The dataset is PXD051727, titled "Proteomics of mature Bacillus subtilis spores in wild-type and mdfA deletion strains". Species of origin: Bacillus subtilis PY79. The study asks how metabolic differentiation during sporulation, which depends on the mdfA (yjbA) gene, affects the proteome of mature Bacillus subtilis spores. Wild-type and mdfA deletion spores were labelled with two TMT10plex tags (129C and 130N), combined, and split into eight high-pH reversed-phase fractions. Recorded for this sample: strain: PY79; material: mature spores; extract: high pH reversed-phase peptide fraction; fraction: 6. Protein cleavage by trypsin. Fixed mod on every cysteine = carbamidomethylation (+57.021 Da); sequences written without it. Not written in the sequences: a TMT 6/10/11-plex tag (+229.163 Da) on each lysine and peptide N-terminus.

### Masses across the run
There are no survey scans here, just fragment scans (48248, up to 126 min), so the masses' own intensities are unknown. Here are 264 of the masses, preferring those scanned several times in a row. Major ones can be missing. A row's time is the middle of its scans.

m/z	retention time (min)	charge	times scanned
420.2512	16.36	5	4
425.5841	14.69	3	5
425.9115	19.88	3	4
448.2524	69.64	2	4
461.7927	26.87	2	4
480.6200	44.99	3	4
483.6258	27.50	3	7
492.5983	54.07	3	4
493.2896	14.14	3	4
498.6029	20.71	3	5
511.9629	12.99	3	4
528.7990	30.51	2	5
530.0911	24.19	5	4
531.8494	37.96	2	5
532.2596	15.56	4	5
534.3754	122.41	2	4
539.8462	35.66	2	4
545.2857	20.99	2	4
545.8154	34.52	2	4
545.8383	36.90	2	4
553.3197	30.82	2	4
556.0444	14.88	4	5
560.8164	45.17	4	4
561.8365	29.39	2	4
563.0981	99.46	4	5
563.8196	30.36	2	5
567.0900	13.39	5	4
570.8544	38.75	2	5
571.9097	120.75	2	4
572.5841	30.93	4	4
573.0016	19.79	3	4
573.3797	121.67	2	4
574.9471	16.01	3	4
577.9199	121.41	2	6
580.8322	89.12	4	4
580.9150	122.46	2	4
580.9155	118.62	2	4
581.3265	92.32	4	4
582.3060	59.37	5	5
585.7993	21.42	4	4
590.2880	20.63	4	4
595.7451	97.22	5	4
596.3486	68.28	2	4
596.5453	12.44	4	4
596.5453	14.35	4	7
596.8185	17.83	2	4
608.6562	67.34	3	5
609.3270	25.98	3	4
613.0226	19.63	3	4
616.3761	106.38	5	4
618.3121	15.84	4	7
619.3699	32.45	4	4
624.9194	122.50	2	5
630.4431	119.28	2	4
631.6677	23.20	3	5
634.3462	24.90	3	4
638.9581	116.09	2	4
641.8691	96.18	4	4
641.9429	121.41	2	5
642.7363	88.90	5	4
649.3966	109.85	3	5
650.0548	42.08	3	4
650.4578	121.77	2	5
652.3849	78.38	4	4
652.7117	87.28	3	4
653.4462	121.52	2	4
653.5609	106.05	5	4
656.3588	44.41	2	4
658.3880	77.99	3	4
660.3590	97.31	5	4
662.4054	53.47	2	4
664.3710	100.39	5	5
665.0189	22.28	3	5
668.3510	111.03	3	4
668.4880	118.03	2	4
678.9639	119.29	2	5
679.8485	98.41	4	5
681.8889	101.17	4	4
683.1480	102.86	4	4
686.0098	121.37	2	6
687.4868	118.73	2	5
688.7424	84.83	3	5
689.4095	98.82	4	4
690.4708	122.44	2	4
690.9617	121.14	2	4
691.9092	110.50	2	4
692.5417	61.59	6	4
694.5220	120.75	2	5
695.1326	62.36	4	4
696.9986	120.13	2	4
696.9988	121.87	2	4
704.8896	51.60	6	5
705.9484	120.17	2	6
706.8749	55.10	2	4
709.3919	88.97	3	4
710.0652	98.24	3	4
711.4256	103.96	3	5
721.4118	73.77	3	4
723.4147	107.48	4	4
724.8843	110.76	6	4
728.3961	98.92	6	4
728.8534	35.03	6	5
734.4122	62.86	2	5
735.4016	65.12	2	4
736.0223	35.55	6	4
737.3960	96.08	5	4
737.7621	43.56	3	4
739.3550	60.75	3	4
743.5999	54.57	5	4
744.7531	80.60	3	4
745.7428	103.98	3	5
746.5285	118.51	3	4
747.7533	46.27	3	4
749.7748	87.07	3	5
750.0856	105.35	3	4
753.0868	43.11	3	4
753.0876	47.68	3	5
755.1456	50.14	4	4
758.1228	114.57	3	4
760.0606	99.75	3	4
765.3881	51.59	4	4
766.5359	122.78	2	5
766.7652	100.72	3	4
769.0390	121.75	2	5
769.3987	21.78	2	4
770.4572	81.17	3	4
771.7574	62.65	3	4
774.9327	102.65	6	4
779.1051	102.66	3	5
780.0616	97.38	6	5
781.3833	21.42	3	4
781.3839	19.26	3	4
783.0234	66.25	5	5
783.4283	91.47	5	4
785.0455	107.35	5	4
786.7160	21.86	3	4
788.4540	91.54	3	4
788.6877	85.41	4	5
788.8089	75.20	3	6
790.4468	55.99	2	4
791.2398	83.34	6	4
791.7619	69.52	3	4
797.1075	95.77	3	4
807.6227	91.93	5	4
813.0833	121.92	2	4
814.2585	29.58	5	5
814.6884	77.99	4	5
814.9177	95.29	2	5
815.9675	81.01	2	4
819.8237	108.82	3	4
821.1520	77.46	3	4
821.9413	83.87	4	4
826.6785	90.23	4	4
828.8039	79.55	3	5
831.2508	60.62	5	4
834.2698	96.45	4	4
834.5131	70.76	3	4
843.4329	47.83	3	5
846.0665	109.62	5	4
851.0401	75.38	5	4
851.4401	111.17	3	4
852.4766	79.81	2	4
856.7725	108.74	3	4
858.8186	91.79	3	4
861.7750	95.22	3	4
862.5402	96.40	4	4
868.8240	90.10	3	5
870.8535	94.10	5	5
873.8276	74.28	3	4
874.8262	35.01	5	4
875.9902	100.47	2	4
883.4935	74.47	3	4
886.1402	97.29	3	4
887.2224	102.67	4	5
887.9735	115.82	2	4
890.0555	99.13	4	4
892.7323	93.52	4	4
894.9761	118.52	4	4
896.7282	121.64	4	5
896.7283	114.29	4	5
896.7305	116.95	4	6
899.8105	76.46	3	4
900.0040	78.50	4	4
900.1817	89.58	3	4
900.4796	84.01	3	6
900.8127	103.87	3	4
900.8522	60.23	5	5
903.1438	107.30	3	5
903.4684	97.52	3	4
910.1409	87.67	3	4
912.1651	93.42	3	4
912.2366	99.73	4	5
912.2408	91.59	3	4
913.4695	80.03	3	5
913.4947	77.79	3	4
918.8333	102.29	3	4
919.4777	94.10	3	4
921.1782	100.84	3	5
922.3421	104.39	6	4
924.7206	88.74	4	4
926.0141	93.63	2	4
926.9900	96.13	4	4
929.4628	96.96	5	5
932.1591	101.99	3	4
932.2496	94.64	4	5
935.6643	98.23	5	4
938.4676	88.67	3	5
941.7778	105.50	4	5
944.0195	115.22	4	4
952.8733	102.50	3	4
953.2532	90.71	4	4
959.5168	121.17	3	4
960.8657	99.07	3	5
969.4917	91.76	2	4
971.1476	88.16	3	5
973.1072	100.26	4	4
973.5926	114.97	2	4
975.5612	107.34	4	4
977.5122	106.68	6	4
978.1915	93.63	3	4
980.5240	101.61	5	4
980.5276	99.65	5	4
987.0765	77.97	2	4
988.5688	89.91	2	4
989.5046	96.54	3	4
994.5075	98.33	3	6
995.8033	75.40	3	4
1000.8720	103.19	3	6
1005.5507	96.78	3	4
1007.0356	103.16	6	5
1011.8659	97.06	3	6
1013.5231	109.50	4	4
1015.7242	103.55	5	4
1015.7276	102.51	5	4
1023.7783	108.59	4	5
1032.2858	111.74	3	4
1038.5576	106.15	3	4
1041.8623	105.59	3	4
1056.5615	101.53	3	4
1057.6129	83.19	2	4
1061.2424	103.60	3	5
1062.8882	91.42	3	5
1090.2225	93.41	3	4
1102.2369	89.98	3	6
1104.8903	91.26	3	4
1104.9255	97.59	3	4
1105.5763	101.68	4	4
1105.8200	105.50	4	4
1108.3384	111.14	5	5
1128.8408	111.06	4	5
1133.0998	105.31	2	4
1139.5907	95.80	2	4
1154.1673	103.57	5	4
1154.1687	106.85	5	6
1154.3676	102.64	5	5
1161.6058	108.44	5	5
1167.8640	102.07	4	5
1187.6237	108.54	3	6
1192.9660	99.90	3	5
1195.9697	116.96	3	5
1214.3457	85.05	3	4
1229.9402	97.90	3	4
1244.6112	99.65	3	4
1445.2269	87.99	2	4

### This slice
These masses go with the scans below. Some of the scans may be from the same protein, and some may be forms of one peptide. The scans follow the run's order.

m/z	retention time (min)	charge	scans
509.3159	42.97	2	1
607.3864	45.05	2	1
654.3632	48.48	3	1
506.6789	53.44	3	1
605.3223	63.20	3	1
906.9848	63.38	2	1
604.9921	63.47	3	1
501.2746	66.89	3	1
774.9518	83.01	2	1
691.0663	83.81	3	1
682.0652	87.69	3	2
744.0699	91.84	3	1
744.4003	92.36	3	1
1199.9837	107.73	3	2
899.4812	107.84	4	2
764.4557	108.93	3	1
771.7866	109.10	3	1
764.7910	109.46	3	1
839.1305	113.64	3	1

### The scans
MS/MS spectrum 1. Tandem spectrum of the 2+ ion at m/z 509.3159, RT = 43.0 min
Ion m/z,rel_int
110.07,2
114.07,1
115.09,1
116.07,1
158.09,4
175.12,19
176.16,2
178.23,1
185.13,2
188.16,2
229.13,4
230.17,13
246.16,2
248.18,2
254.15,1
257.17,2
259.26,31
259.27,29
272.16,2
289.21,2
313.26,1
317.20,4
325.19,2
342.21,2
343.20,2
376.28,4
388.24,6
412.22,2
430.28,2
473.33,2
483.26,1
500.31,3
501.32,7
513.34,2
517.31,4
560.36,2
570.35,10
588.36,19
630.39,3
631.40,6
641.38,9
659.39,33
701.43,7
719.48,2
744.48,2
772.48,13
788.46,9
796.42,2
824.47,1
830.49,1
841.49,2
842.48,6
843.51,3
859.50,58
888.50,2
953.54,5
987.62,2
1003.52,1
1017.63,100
Ion assignments: {"175.12": "y1", "246.16": "y2", "430.28": "y4", "517.31": "y5", "630.39": "y6", "701.43": "y7", "317.20": "b1", "388.24": "b2", "501.32": "b3", "588.36": "b4", "659.39": "b5", "772.48": "b6", "843.51": "b7", "158.09": "y1-NH3", "229.13": "y2-NH3", "342.21": "y3-NH3", "570.35": "b4-H2O", "641.38": "b5-H2O", "289.21": "a1", "473.33": "a3", "560.36": "a4", "631.40": "a5", "744.48": "a6", "500.31": "prec-H2O²⁺", "1017.63": "prec", "254.15": "internal ALS-H2O", "272.16": "internal ALS", "343.20": "internal ALSA", "230.17": "tag ion"}
Top candidate: SALSALAR
Posterior probability: 99%
From: Glycolate oxidase subunit GlcD (glcD, P94535)

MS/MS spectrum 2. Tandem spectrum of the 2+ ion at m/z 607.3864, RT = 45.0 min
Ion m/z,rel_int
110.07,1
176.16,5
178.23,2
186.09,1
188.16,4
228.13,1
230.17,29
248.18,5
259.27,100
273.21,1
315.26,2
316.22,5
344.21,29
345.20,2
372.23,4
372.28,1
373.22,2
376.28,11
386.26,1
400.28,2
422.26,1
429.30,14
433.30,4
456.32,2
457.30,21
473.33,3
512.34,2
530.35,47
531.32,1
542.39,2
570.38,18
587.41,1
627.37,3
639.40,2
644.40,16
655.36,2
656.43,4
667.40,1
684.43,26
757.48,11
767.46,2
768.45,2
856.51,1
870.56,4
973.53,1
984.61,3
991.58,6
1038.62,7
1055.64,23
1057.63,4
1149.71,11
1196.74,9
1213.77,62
Ion assignments: {"376.28": "y1", "433.30": "y2", "530.35": "y3", "644.40": "y4", "757.48": "y5", "870.56": "y6", "344.21": "b1", "457.30": "b2", "570.38": "b3", "684.43": "b4", "512.34": "y3-H2O", "627.37": "y4-NH3", "667.40": "b4-NH3", "316.22": "a1", "429.30": "a2", "542.39": "a3", "656.43": "a4", "1213.77": "prec", "228.13": "internal LN", "230.17": "tag ion"}
Top candidate: NILNPGK
Posterior probability: 99%
From: Glycolate oxidase subunit GlcD (glcD, P94535)

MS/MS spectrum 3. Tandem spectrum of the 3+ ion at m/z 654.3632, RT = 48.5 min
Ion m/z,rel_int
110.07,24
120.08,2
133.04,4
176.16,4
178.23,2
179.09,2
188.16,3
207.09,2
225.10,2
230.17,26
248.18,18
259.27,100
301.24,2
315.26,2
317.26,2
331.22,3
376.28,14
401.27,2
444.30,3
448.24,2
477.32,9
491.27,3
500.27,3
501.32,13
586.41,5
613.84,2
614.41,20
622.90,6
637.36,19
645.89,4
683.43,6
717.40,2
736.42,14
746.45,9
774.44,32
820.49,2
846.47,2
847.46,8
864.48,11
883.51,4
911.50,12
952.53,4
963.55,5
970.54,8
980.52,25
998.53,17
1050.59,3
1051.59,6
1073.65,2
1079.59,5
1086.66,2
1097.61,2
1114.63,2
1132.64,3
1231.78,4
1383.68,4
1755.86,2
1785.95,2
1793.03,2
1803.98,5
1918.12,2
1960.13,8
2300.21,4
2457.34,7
Ion assignments: {"376.28": "y1", "477.32": "y2", "637.36": "y3", "736.42": "y4", "864.48": "y5", "963.55": "y6", "1050.59": "y7", "331.22": "b1", "444.30": "b2", "501.32": "b3", "614.41": "b4", "774.44": "b5", "911.50": "b6", "998.53": "b7", "1097.61": "b8", "846.47": "y5-H2O", "847.46": "y5-NH3", "980.52": "b7-H2O", "1079.59": "b8-H2O", "586.41": "a4", "746.45": "a5", "883.51": "a6", "970.54": "a7", "207.09": "internal HS-H2O", "225.10": "internal HS", "110.07": "imm H", "133.04": "imm C(cam)", "230.17": "tag ion"}
Top candidate: TIGLCHSVQVCTK
Posterior probability: 99%
From: Alpha-galactosidase (melA, O34645)

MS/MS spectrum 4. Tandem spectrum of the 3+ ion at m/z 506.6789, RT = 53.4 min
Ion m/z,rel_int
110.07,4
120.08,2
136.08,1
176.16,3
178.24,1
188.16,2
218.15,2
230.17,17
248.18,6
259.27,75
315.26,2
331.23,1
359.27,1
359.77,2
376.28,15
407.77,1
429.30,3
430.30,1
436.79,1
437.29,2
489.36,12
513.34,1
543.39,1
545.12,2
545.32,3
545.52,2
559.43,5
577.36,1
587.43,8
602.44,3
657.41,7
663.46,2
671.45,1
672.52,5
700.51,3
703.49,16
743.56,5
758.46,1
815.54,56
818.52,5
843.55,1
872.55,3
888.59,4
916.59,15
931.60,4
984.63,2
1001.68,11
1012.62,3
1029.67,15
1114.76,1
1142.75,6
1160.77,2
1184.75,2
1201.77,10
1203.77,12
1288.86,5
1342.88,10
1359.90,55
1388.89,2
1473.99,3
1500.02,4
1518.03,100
Ion assignments: {"376.28": "y1", "489.36": "y2", "602.44": "y3", "818.52": "y5", "931.60": "y6", "587.43": "b1", "700.51": "b2", "916.59": "b4", "1029.67": "b5", "1142.75": "b6", "559.43": "a1", "672.52": "a2", "888.59": "a4", "1001.68": "a5", "1114.76": "a6", "1518.03": "prec", "230.17": "tag ion"}
Top candidate: KLSELLK
Posterior probability: 40%
Not ruled out: KISEIIK [40%]
From: Locillomycin synthase C (locC, W6APH8), if the peptide is right

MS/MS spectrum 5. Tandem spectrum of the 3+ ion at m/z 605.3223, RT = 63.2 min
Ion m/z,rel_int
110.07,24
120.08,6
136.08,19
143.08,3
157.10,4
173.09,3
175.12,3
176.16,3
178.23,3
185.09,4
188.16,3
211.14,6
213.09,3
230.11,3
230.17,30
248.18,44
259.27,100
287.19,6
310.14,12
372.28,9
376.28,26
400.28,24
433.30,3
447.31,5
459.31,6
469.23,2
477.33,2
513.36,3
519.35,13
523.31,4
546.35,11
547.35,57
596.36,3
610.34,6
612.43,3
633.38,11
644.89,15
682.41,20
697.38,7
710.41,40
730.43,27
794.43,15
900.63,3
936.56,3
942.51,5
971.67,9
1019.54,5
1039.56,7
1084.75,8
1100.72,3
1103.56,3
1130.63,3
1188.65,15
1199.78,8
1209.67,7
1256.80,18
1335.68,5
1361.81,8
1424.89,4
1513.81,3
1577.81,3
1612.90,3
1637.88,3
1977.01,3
Ion assignments: {"376.28": "y1", "523.31": "y2", "610.34": "y3", "697.38": "y4", "794.43": "y5", "1103.56": "y8", "287.19": "b1", "400.28": "b2", "547.35": "b3", "710.41": "b4", "1019.54": "b7", "459.31": "y2-CH4SO", "546.35": "y3-CH4SO", "633.38": "y4-CH4SO", "730.43": "y5-CH4SO", "942.51": "y7-CH4SO", "1039.56": "y8-CH4SO", "372.28": "a2", "519.35": "a3", "682.41": "a4", "310.14": "internal PPD", "120.08": "imm F", "136.08": "imm Y", "230.17": "tag ion"}
Top candidate: GLFYPPDPSSM(+15.99)K via the M+1 peak
Posterior probability: 99%
From: Glycolate oxidase subunit GlcD (glcD, P94535)

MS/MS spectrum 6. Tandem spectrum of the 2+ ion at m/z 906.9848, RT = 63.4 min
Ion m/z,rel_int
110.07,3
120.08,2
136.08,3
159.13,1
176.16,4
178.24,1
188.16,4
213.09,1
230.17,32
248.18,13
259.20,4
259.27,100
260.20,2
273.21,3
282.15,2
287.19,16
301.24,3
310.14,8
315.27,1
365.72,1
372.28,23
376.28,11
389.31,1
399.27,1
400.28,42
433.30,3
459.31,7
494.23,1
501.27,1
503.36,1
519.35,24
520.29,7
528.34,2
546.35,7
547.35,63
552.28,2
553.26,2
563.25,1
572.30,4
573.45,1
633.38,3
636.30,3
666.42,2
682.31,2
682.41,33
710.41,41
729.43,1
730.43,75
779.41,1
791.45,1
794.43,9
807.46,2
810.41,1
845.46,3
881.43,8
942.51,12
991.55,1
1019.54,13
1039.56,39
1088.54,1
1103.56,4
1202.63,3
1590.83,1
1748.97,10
Ion assignments: {"376.28": "y1", "794.43": "y5", "1103.56": "y8", "552.28": "y8²⁺", "287.19": "b1", "400.28": "b2", "547.35": "b3", "710.41": "b4", "807.46": "b5", "1019.54": "b7", "459.31": "y2-CH4SO", "546.35": "y3-CH4SO", "633.38": "y4-CH4SO", "730.43": "y5-CH4SO", "845.46": "y6-CH4SO", "942.51": "y7-CH4SO", "1039.56": "y8-CH4SO", "520.29": "y8-CH4SO²⁺", "1202.63": "y9-CH4SO", "259.20": "a1", "372.28": "a2", "519.35": "a3", "682.41": "a4", "991.55": "a7", "310.14": "internal PPD", "494.23": "internal PPDPS", "120.08": "imm F", "136.08": "imm Y", "230.17": "tag ion"}
Top candidate: GLFYPPDPSSM(+15.99)K
Posterior probability: 99%
From: Glycolate oxidase subunit GlcD (glcD, P94535)

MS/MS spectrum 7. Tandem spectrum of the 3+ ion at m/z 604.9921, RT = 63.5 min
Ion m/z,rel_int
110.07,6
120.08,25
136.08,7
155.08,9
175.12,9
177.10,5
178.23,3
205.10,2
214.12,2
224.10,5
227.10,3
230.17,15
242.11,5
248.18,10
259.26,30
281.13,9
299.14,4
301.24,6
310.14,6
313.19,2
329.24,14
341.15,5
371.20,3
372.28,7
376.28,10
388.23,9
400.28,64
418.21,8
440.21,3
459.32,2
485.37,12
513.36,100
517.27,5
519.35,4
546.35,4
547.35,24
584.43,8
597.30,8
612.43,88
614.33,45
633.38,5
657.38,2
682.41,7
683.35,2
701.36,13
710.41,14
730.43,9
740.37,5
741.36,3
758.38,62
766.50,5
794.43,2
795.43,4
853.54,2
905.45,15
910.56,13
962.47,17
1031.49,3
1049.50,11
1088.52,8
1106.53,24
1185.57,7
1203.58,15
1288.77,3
The same neutral mass as scan 6, in a different charge state and at about the same time. The peaks in common include scan 6's b2, b3, b4, y1 and y5.
Ion assignments: {"376.28": "y1", "794.43": "y5", "400.28": "b2", "547.35": "b3", "710.41": "b4", "459.32": "y2-CH4SO", "546.35": "y3-CH4SO", "633.38": "y4-CH4SO", "730.43": "y5-CH4SO", "372.28": "a2", "519.35": "a3", "682.41": "a4", "120.08": "imm F", "136.08": "imm Y", "230.17": "tag ion"}
Top candidate: GLFYPPDPSSM(+15.99)K
Posterior probability: 90%
From: Glycolate oxidase subunit GlcD (glcD, P94535)

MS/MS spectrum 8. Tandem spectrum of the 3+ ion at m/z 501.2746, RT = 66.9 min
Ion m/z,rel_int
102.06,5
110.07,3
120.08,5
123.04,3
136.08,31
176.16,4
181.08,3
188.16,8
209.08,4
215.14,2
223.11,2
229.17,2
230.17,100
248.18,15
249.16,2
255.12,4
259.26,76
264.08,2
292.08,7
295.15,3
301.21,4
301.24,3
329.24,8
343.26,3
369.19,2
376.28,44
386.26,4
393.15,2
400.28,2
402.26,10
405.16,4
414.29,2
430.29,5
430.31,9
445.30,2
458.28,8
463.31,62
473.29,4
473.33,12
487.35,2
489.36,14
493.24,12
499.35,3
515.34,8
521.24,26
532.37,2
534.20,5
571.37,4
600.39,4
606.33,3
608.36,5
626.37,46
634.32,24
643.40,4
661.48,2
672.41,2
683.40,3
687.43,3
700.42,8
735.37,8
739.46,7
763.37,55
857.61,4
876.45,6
Ion assignments: nothing assigned
Top candidate: unidentified

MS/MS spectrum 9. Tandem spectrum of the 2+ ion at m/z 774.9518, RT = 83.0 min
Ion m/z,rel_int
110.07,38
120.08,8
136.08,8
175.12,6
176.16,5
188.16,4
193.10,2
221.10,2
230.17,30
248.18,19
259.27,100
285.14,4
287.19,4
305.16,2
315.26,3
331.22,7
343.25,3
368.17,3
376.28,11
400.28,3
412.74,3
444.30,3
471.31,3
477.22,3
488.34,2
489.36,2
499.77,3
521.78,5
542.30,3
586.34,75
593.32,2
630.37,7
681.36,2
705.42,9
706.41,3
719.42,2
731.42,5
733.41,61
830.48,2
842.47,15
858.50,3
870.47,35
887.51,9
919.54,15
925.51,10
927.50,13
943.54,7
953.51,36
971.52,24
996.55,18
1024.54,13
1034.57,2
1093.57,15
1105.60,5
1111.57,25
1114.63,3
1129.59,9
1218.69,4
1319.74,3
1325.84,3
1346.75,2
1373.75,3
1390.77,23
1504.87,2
Ion assignments: {"175.12": "y1", "719.42": "y7", "919.54": "y9", "1034.57": "y10", "1105.60": "y11", "1218.69": "y12", "331.22": "b1", "444.30": "b2", "630.37": "b4", "731.42": "b5", "830.48": "b6", "887.51": "b7", "1114.63": "b10", "305.16": "y2-NH3", "120.08": "imm F", "230.17": "tag ion"}
Top candidate: TIADTVGIGGIFR
Posterior probability: 90%
From: Alpha-galactosidase (melA, O34645)

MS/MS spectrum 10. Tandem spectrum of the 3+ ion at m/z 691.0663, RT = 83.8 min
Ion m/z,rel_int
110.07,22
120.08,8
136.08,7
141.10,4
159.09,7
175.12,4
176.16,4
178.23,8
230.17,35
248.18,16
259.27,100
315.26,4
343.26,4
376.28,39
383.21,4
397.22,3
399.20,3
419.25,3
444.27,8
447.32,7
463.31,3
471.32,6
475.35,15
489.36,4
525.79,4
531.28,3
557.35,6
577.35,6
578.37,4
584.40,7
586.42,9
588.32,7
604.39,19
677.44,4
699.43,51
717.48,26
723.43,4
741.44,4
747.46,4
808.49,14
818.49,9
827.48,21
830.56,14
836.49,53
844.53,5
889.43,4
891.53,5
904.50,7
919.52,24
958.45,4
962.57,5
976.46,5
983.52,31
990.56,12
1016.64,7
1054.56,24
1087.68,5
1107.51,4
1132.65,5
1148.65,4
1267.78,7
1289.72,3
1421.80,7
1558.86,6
Ion assignments: {"376.28": "y1", "475.35": "y2", "604.39": "y3", "717.48": "y4", "830.56": "y5", "1016.64": "y6", "1087.68": "y7", "343.26": "b1", "471.32": "b3", "584.40": "b4", "699.43": "b5", "836.49": "b6", "983.52": "b7", "1054.56": "b8", "919.52": "b7-CH4SO", "990.56": "b8-CH4SO", "1289.72": "b10-CH4SO", "315.26": "a1", "808.49": "a6", "110.07": "imm H", "159.09": "imm W", "230.17": "tag ion"}
Top candidate: IAGIN(+0.98)HM(+15.99)AWLLEVK via the M+1 peak
Posterior probability: 90%
From: Alpha-galactosidase (melA, O34645)

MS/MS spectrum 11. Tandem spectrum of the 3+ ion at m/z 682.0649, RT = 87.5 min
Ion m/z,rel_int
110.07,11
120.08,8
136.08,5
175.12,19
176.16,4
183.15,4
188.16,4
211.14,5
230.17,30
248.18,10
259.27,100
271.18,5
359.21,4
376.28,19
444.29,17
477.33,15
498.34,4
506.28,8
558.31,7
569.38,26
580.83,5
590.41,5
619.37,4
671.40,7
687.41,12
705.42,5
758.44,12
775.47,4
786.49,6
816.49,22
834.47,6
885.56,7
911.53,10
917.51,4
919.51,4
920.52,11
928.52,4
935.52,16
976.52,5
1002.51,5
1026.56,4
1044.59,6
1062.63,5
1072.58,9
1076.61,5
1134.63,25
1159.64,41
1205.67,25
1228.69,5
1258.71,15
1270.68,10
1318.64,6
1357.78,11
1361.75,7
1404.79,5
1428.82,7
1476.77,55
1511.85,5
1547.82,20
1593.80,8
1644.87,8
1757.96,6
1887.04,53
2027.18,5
Ion assignments: {"175.12": "y1", "687.41": "y6", "786.49": "y7", "885.56": "y8", "1228.69": "y11", "816.49": "b3", "1159.64": "b6", "1258.71": "b7", "1357.78": "b8", "1428.82": "b9", "1511.85": "b10-H2O", "230.17": "tag ion"}
Top candidate: NKDVEDVVATILNR
Posterior probability: 98%
From: Fructose-1,6-bisphosphatase class 2 (glpX, Q03224)

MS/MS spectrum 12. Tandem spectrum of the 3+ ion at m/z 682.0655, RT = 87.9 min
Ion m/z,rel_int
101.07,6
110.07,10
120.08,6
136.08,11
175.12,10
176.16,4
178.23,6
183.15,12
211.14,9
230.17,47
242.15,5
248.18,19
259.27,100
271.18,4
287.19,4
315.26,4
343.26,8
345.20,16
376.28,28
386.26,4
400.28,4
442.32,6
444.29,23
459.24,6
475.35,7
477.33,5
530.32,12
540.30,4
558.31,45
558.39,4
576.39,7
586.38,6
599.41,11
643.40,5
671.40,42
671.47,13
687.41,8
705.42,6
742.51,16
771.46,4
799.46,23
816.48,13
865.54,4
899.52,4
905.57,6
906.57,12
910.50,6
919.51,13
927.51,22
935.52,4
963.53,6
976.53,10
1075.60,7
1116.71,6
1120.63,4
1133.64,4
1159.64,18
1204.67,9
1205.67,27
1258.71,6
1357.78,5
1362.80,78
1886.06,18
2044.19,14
The same precursor as scan 11 and at about the same time. Recurring here: that scan's b6, b7, b8, y1 and y6.
Ion assignments: {"175.12": "y1", "687.41": "y6", "1159.64": "b6", "1258.71": "b7", "1357.78": "b8", "2044.19": "prec", "230.17": "tag ion"}
Top candidate: NKDVEDVVATILNR
Posterior probability: 85%
From: Fructose-1,6-bisphosphatase class 2 (glpX, Q03224)

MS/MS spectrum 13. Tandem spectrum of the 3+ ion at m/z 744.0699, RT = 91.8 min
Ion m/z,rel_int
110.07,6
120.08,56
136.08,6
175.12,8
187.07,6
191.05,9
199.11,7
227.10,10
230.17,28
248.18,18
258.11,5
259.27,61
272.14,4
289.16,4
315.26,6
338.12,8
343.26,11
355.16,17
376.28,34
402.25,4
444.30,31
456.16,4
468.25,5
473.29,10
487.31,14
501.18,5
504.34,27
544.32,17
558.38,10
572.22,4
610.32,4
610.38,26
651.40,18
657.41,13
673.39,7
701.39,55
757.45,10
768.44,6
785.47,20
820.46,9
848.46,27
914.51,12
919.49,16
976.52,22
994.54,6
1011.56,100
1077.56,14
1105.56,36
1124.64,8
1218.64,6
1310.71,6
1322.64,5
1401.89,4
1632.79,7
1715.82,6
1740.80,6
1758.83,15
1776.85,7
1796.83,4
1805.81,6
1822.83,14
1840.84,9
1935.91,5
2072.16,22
Ion assignments: {"175.12": "y1", "289.16": "y2", "402.25": "y3", "473.29": "y4", "544.32": "y5", "657.41": "y6", "785.47": "y7", "914.51": "y8", "1011.56": "y9", "1124.64": "y10", "1310.71": "y12", "343.26": "b1", "444.30": "b2", "701.39": "b4", "848.46": "b5", "919.49": "b6", "976.52": "b7", "1105.56": "b8", "1218.64": "b9", "272.14": "y2-NH3", "768.44": "y7-NH3", "994.54": "y9-NH3", "315.26": "a1", "673.39": "a4", "820.46": "a5", "1077.56": "a8", "187.07": "internal GE", "199.11": "internal TP", "227.10": "internal PE", "258.11": "internal EQ", "355.16": "internal PEQ", "468.25": "internal LPEQ", "610.32": "internal PEQLAA", "120.08": "imm F", "230.17": "tag ion"}
Top candidate: ITPCFAGELPEQLAALNR via the M+1 peak
Posterior probability: 99%
From: Alpha-galactosidase (melA, O34645)

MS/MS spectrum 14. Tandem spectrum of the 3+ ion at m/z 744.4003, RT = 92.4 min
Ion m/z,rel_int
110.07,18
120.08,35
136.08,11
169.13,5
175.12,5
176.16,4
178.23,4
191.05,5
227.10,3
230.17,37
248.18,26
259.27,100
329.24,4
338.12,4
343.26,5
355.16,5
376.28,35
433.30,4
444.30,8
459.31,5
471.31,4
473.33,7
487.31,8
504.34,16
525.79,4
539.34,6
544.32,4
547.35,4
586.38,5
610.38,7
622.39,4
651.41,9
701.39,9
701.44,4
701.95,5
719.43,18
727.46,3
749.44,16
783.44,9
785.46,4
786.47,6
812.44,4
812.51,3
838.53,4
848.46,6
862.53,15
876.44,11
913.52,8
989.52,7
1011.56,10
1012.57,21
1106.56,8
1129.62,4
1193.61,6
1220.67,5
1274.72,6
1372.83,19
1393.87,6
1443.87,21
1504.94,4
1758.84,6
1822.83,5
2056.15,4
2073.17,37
Ion assignments: {"175.12": "y1", "544.32": "y5", "785.46": "y7", "1011.56": "y9", "343.26": "b1", "444.30": "b2", "701.39": "b4", "848.46": "b5", "120.08": "imm F", "230.17": "tag ion", "1012.57": "y9 13C"}
Top candidate: ITPCFAGELPEQLAALNR via the M+2 peak
Posterior probability: 75%
From: Alpha-galactosidase (melA, O34645), if the peptide is right

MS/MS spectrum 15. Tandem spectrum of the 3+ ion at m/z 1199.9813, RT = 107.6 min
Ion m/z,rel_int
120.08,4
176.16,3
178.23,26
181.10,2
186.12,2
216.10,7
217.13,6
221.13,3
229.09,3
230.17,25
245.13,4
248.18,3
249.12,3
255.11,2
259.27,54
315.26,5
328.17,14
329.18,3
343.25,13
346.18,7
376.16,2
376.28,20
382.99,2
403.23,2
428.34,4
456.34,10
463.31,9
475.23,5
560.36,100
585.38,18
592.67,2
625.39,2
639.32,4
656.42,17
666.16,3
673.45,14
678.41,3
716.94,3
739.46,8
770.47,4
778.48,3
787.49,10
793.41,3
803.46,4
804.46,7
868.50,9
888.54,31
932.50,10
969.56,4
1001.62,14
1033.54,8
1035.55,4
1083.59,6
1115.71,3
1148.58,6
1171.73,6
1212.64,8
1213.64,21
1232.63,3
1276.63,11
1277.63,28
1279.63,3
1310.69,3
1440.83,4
Ion assignments: {"376.28": "y1", "463.31": "y2", "560.36": "y3", "673.45": "y4", "787.49": "y5", "888.54": "y6", "1001.62": "y7", "1171.73": "y9", "343.25": "b1", "456.34": "b2", "585.38": "b3", "656.42": "b4", "803.46": "b5", "932.50": "b6", "1033.54": "b7", "1276.63": "b9", "739.46": "b5-CH4SO", "868.50": "b6-CH4SO", "1083.59": "b8-CH4SO", "1212.64": "b9-CH4SO", "315.26": "a1", "428.34": "a2", "216.10": "internal TN", "217.13": "internal PF-CO", "221.13": "internal FT-CO", "229.09": "internal GGN", "245.13": "internal PF", "249.12": "internal FT", "328.17": "internal PFT-H2O", "329.18": "internal LNT", "346.18": "internal PFT", "376.16": "internal FGGN", "120.08": "imm F", "230.17": "tag ion", "804.46": "b5 13C", "1213.64": "b9-CH4SO 13C", "1277.63": "b9 13C"}
Top candidate: IIEAM(+15.99)ETNEPFTFGGNVLNTGLITNLPSK via the M+3 peak
Posterior probability: 70%
Not ruled out: IIEAM(+15.99)ETN(+0.98)EPFTFGGNVLNTGLITNLPSK via the M+2 peak [25%]
From: Alpha-galactosidase (melA, O34645)

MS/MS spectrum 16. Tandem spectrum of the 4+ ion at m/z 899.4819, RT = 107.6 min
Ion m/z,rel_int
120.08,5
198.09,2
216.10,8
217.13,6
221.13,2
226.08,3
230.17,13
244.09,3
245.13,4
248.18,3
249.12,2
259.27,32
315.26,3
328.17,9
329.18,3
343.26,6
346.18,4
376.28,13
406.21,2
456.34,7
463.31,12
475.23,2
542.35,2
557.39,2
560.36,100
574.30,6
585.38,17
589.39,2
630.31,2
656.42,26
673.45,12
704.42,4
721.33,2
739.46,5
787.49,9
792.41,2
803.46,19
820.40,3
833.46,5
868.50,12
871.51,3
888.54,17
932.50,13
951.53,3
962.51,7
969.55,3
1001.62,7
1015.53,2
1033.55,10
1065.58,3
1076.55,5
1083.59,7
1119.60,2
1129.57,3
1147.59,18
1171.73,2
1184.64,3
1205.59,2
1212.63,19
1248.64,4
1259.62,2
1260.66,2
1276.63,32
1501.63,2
Ion assignments: {"376.28": "y1", "463.31": "y2", "560.36": "y3", "673.45": "y4", "787.49": "y5", "888.54": "y6", "1001.62": "y7", "1171.73": "y9", "343.26": "b1", "456.34": "b2", "585.38": "b3", "656.42": "b4", "803.46": "b5", "932.50": "b6", "1033.55": "b7", "1147.59": "b8", "1276.63": "b9", "542.35": "y3-H2O", "871.51": "y6-NH3", "739.46": "b5-CH4SO", "868.50": "b6-CH4SO", "969.55": "b7-CH4SO", "1015.53": "b7-H2O", "1083.59": "b8-CH4SO", "1129.57": "b8-H2O", "1212.63": "b9-CH4SO", "1259.62": "b9-NH3", "315.26": "a1", "557.39": "a3", "1248.64": "a9", "198.09": "internal TN-H2O", "216.10": "internal TN", "217.13": "internal PF-CO", "221.13": "internal FT-CO", "226.08": "internal NE-H2O", "244.09": "internal NE", "245.13": "internal PF", "249.12": "internal FT", "328.17": "internal PFT-H2O", "329.18": "internal LNT", "346.18": "internal PFT", "120.08": "imm F", "230.17": "tag ion"}
Top candidate: IIEAM(+15.99)ETNEPFTFGGNVLNTGLITNLPSK
Posterior probability: 99%
From: Alpha-galactosidase (melA, O34645)

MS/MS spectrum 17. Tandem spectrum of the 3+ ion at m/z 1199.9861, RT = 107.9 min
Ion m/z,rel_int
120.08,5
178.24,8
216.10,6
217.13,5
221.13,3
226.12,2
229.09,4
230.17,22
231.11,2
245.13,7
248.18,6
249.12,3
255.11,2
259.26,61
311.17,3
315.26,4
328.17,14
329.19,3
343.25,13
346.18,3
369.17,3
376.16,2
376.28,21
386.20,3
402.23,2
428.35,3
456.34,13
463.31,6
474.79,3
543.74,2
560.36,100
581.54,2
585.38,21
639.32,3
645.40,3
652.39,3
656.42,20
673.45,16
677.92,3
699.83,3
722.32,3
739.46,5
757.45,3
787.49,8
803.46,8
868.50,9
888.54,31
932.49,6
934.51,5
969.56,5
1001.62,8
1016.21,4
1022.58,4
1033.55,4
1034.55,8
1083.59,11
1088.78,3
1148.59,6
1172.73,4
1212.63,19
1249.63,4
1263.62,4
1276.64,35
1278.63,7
Ion assignments: {"376.28": "y1", "463.31": "y2", "560.36": "y3", "673.45": "y4", "787.49": "y5", "888.54": "y6", "1001.62": "y7", "343.25": "b1", "456.34": "b2", "585.38": "b3", "656.42": "b4", "803.46": "b5", "932.49": "b6", "1033.55": "b7", "1276.64": "b9", "739.46": "b5-CH4SO", "868.50": "b6-CH4SO", "1083.59": "b8-CH4SO", "1212.63": "b9-CH4SO", "315.26": "a1", "428.35": "a2", "216.10": "internal TN", "217.13": "internal PF-CO", "221.13": "internal FT-CO", "229.09": "internal GGN", "231.11": "internal FT-H2O", "245.13": "internal PF", "249.12": "internal FT", "328.17": "internal GGNV", "346.18": "internal PFT", "376.16": "internal FGGN", "386.20": "internal LNTG", "120.08": "imm F", "230.17": "tag ion", "1034.55": "b7 13C"}
Top candidate: IIEAM(+15.99)ETNEPFTFGGNVLNTGLITNLPSK via the M+3 peak
Posterior probability: 90%
From: Alpha-galactosidase (melA, O34645)

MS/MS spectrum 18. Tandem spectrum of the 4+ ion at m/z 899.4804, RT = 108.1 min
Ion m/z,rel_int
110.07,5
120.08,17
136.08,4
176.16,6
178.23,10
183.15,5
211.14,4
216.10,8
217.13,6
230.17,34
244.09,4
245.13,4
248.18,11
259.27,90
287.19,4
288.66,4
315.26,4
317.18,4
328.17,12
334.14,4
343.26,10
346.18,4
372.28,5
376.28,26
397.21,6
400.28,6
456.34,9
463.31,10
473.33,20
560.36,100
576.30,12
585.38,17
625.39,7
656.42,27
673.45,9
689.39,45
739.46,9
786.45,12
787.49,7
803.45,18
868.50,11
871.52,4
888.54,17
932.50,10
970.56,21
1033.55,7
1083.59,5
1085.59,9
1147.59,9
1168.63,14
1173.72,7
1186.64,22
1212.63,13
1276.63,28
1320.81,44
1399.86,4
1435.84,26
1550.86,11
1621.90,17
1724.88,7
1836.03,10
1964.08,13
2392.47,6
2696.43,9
The same precursor as scan 16. Shared peaks include that scan's b8, b9, y1, y2, y3, y4, y5 and y6.
Ion assignments: {"376.28": "y1", "463.31": "y2", "560.36": "y3", "673.45": "y4", "787.49": "y5", "888.54": "y6", "343.26": "b1", "456.34": "b2", "585.38": "b3", "656.42": "b4", "803.45": "b5", "932.50": "b6", "1033.55": "b7", "1147.59": "b8", "1276.63": "b9", "739.46": "b5-CH4SO", "868.50": "b6-CH4SO", "1083.59": "b8-CH4SO", "1212.63": "b9-CH4SO", "315.26": "a1", "328.17": "internal PFT-H2O", "346.18": "internal PFT", "120.08": "imm F", "230.17": "tag ion"}
Top candidate: IIEAM(+15.99)ETNEPFTFGGNVLNTGLITNLPSK
Posterior probability: 99%
From: Alpha-galactosidase (melA, O34645)

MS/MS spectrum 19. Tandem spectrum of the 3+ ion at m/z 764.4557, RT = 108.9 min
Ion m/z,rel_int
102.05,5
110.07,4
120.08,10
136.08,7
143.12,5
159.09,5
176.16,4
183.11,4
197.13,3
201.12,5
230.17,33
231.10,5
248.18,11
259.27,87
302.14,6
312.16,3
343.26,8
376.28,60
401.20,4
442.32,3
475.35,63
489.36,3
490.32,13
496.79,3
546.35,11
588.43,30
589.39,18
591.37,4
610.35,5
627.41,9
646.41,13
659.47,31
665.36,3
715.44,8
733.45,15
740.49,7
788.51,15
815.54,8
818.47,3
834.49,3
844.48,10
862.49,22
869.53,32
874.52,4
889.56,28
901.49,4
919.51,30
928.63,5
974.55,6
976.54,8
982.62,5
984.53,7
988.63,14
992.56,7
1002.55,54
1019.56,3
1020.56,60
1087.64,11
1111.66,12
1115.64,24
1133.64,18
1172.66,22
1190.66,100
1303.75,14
Ion assignments: {"376.28": "y1", "475.35": "y2", "588.43": "y3", "659.47": "y4", "788.51": "y5", "889.56": "y6", "988.63": "y7", "343.26": "b1", "490.32": "b2", "589.39": "b3", "646.41": "b4", "733.45": "b5", "862.49": "b6", "919.51": "b7", "1020.56": "b8", "1133.64": "b9", "1190.66": "b10", "1303.75": "b11", "627.41": "y10-H2O²⁺", "844.48": "b6-H2O", "901.49": "b7-H2O", "1002.55": "b8-H2O", "1115.64": "b9-H2O", "1172.66": "b10-H2O", "834.49": "a6", "992.56": "a8", "183.11": "internal VT-H2O", "201.12": "internal VT", "231.10": "internal TE", "302.14": "internal TEA", "401.20": "internal EGTL", "102.05": "imm E", "120.08": "imm F", "230.17": "tag ion"}
Top candidate: LFVGSEGTLGIVTEAIVK
Posterior probability: 99%
From: Glycolate oxidase subunit GlcD (glcD, P94535)

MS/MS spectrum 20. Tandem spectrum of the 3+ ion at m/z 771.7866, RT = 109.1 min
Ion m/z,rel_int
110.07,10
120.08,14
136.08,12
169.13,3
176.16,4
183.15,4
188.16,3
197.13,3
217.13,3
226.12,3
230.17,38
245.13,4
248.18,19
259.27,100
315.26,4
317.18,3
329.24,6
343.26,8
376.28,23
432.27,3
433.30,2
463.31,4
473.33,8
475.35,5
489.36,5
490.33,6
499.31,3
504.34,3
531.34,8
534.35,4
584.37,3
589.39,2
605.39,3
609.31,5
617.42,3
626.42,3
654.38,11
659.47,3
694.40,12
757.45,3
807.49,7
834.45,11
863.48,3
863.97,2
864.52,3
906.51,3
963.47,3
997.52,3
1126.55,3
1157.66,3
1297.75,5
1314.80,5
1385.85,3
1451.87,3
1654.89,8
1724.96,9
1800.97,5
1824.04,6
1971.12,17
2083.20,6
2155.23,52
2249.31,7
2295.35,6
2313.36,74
Ion assignments: {"376.28": "y1", "475.35": "y2", "659.47": "y4", "1724.96": "y15", "1824.04": "y16", "1971.12": "y17", "343.26": "b1", "490.33": "b2", "589.39": "b3", "1654.89": "b14", "315.26": "a1", "2313.36": "prec", "120.08": "imm F", "230.17": "tag ion"}
Top candidate: LFVGSEGTLGIVTEAIVK with a sodium ion in place of a proton (+21.982 Da) (unlocalised)
Posterior probability: 30%
From: Glycolate oxidase subunit GlcD (glcD, P94535), if the peptide is right

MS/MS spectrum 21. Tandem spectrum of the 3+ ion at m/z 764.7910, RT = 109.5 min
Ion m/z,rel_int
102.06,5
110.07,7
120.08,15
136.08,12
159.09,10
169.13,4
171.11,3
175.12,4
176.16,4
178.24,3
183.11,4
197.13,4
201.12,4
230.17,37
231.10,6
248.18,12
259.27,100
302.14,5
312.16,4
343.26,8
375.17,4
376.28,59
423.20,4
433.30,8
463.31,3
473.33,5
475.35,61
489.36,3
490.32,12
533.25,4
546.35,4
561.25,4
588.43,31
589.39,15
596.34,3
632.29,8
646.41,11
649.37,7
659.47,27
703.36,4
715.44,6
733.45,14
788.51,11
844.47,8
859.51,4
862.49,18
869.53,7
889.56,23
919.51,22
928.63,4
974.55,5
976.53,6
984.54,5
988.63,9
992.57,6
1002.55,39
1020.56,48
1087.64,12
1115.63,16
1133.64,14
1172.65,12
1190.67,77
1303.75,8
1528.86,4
Ion assignments: {"376.28": "y1", "475.35": "y2", "588.43": "y3", "659.47": "y4", "788.51": "y5", "889.56": "y6", "988.63": "y7", "343.26": "b1", "490.32": "b2", "589.39": "b3", "646.41": "b4", "733.45": "b5", "862.49": "b6", "919.51": "b7", "1020.56": "b8", "1133.64": "b9", "1190.67": "b10", "1303.75": "b11", "1002.55": "b8-H2O", "1115.63": "b9-H2O", "1172.65": "b10-H2O", "992.57": "a8", "171.11": "internal LG", "183.11": "internal VT-H2O", "201.12": "internal VT", "231.10": "internal TE", "302.14": "internal TEA", "102.06": "imm E", "120.08": "imm F", "230.17": "tag ion"}
Top candidate: LFVGSEGTLGIVTEAIVK via the M+1 peak
Posterior probability: 99%
From: Glycolate oxidase subunit GlcD (glcD, P94535)

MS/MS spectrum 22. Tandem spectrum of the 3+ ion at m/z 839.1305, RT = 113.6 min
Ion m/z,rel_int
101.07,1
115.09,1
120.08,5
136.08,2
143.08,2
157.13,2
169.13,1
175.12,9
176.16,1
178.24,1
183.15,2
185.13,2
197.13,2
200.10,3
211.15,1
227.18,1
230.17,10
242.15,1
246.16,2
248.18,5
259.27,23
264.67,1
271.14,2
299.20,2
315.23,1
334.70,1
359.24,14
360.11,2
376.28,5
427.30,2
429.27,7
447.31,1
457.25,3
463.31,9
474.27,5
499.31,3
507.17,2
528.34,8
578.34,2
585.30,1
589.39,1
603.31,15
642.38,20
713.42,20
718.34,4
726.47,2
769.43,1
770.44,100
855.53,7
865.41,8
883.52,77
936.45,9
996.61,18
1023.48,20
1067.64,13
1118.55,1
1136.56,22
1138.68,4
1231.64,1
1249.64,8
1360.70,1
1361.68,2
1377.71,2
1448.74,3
Ion assignments: {"175.12": "y1", "246.16": "y2", "359.24": "y3", "474.27": "y4", "603.31": "y5", "718.34": "y6", "865.41": "y7", "936.45": "y8", "1023.48": "y9", "1136.56": "y10", "1249.64": "y11", "1377.71": "y12", "1448.74": "y13", "429.27": "b3", "528.34": "b4", "642.38": "b5", "713.42": "b6", "770.44": "b7", "883.52": "b8", "996.61": "b9", "1067.64": "b10", "1138.68": "b11", "585.30": "y5-H2O", "1118.55": "y10-H2O", "1231.64": "y11-H2O", "855.53": "a8", "115.09": "internal AA-CO", "143.08": "internal AA", "157.13": "internal LA-CO", "185.13": "internal LA", "200.10": "internal AQ", "227.18": "internal LL", "242.15": "internal QI", "271.14": "internal AAQ", "360.11": "internal DED", "507.17": "internal FDED", "101.07": "imm Q", "120.08": "imm F", "230.17": "tag ion"}
Top candidate: AGAVNAGLLAAQILSAFDEDLAR
Posterior probability: 99%
From: N5-carboxyaminoimidazole ribonucleotide mutase (purE, P12044)

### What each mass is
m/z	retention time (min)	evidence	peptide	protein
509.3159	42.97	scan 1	SALSALAR	glcD
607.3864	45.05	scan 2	NILNPGK	glcD
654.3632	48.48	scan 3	TIGLCHSVQVCTK	melA
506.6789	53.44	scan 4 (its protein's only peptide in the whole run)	KLSELLK (only a guess)	locC, if the peptide is right (rests on one peptide)
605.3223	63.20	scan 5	GLFYPPDPSSM(+15.99)K via the M+1 peak	glcD
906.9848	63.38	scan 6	GLFYPPDPSSM(+15.99)K	glcD
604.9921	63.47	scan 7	GLFYPPDPSSM(+15.99)K	glcD
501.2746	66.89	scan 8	unlabelled	-
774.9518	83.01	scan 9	TIADTVGIGGIFR	melA
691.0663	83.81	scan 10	IAGIN(+0.98)HM(+15.99)AWLLEVK via the M+1 peak	melA
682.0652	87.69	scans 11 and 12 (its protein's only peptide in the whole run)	NKDVEDVVATILNR	glpX (rests on one peptide)
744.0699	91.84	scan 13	ITPCFAGELPEQLAALNR via the M+1 peak	melA
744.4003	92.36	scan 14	ITPCFAGELPEQLAALNR via the M+2 peak (uncertain)	melA, if the peptide is right
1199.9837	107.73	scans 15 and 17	IIEAM(+15.99)ETNEPFTFGGNVLNTGLITNLPSK via the M+3 peak	melA
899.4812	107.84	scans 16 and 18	IIEAM(+15.99)ETNEPFTFGGNVLNTGLITNLPSK	melA
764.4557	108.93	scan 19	LFVGSEGTLGIVTEAIVK	glcD
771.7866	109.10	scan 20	LFVGSEGTLGIVTEAIVK with a sodium ion in place of a proton (+21.982 Da) (unlocalised) (only a guess)	glcD, if the peptide is right
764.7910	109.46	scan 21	LFVGSEGTLGIVTEAIVK via the M+1 peak	glcD
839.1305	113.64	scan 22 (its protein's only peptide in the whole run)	AGAVNAGLLAAQILSAFDEDLAR	purE (rests on one peptide)

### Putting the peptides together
- Scans 1, 2, 5, 6, 7, 19 and 21: 4 peptides of Glycolate oxidase subunit GlcD (glcD, P94535). These scans cover residues 126-137, 195-212, 325-332 and 450-456 of its 470 residues. Scan 20 may belong here too.
- Scans 3, 9, 10, 13, 15, 16, 17 and 18: 5 peptides of Alpha-galactosidase (melA, O34645). These scans cover residues 107-119, 165-177, 194-207, 314-342 and 356-373 of its 432 residues. Scan 14 may belong here too.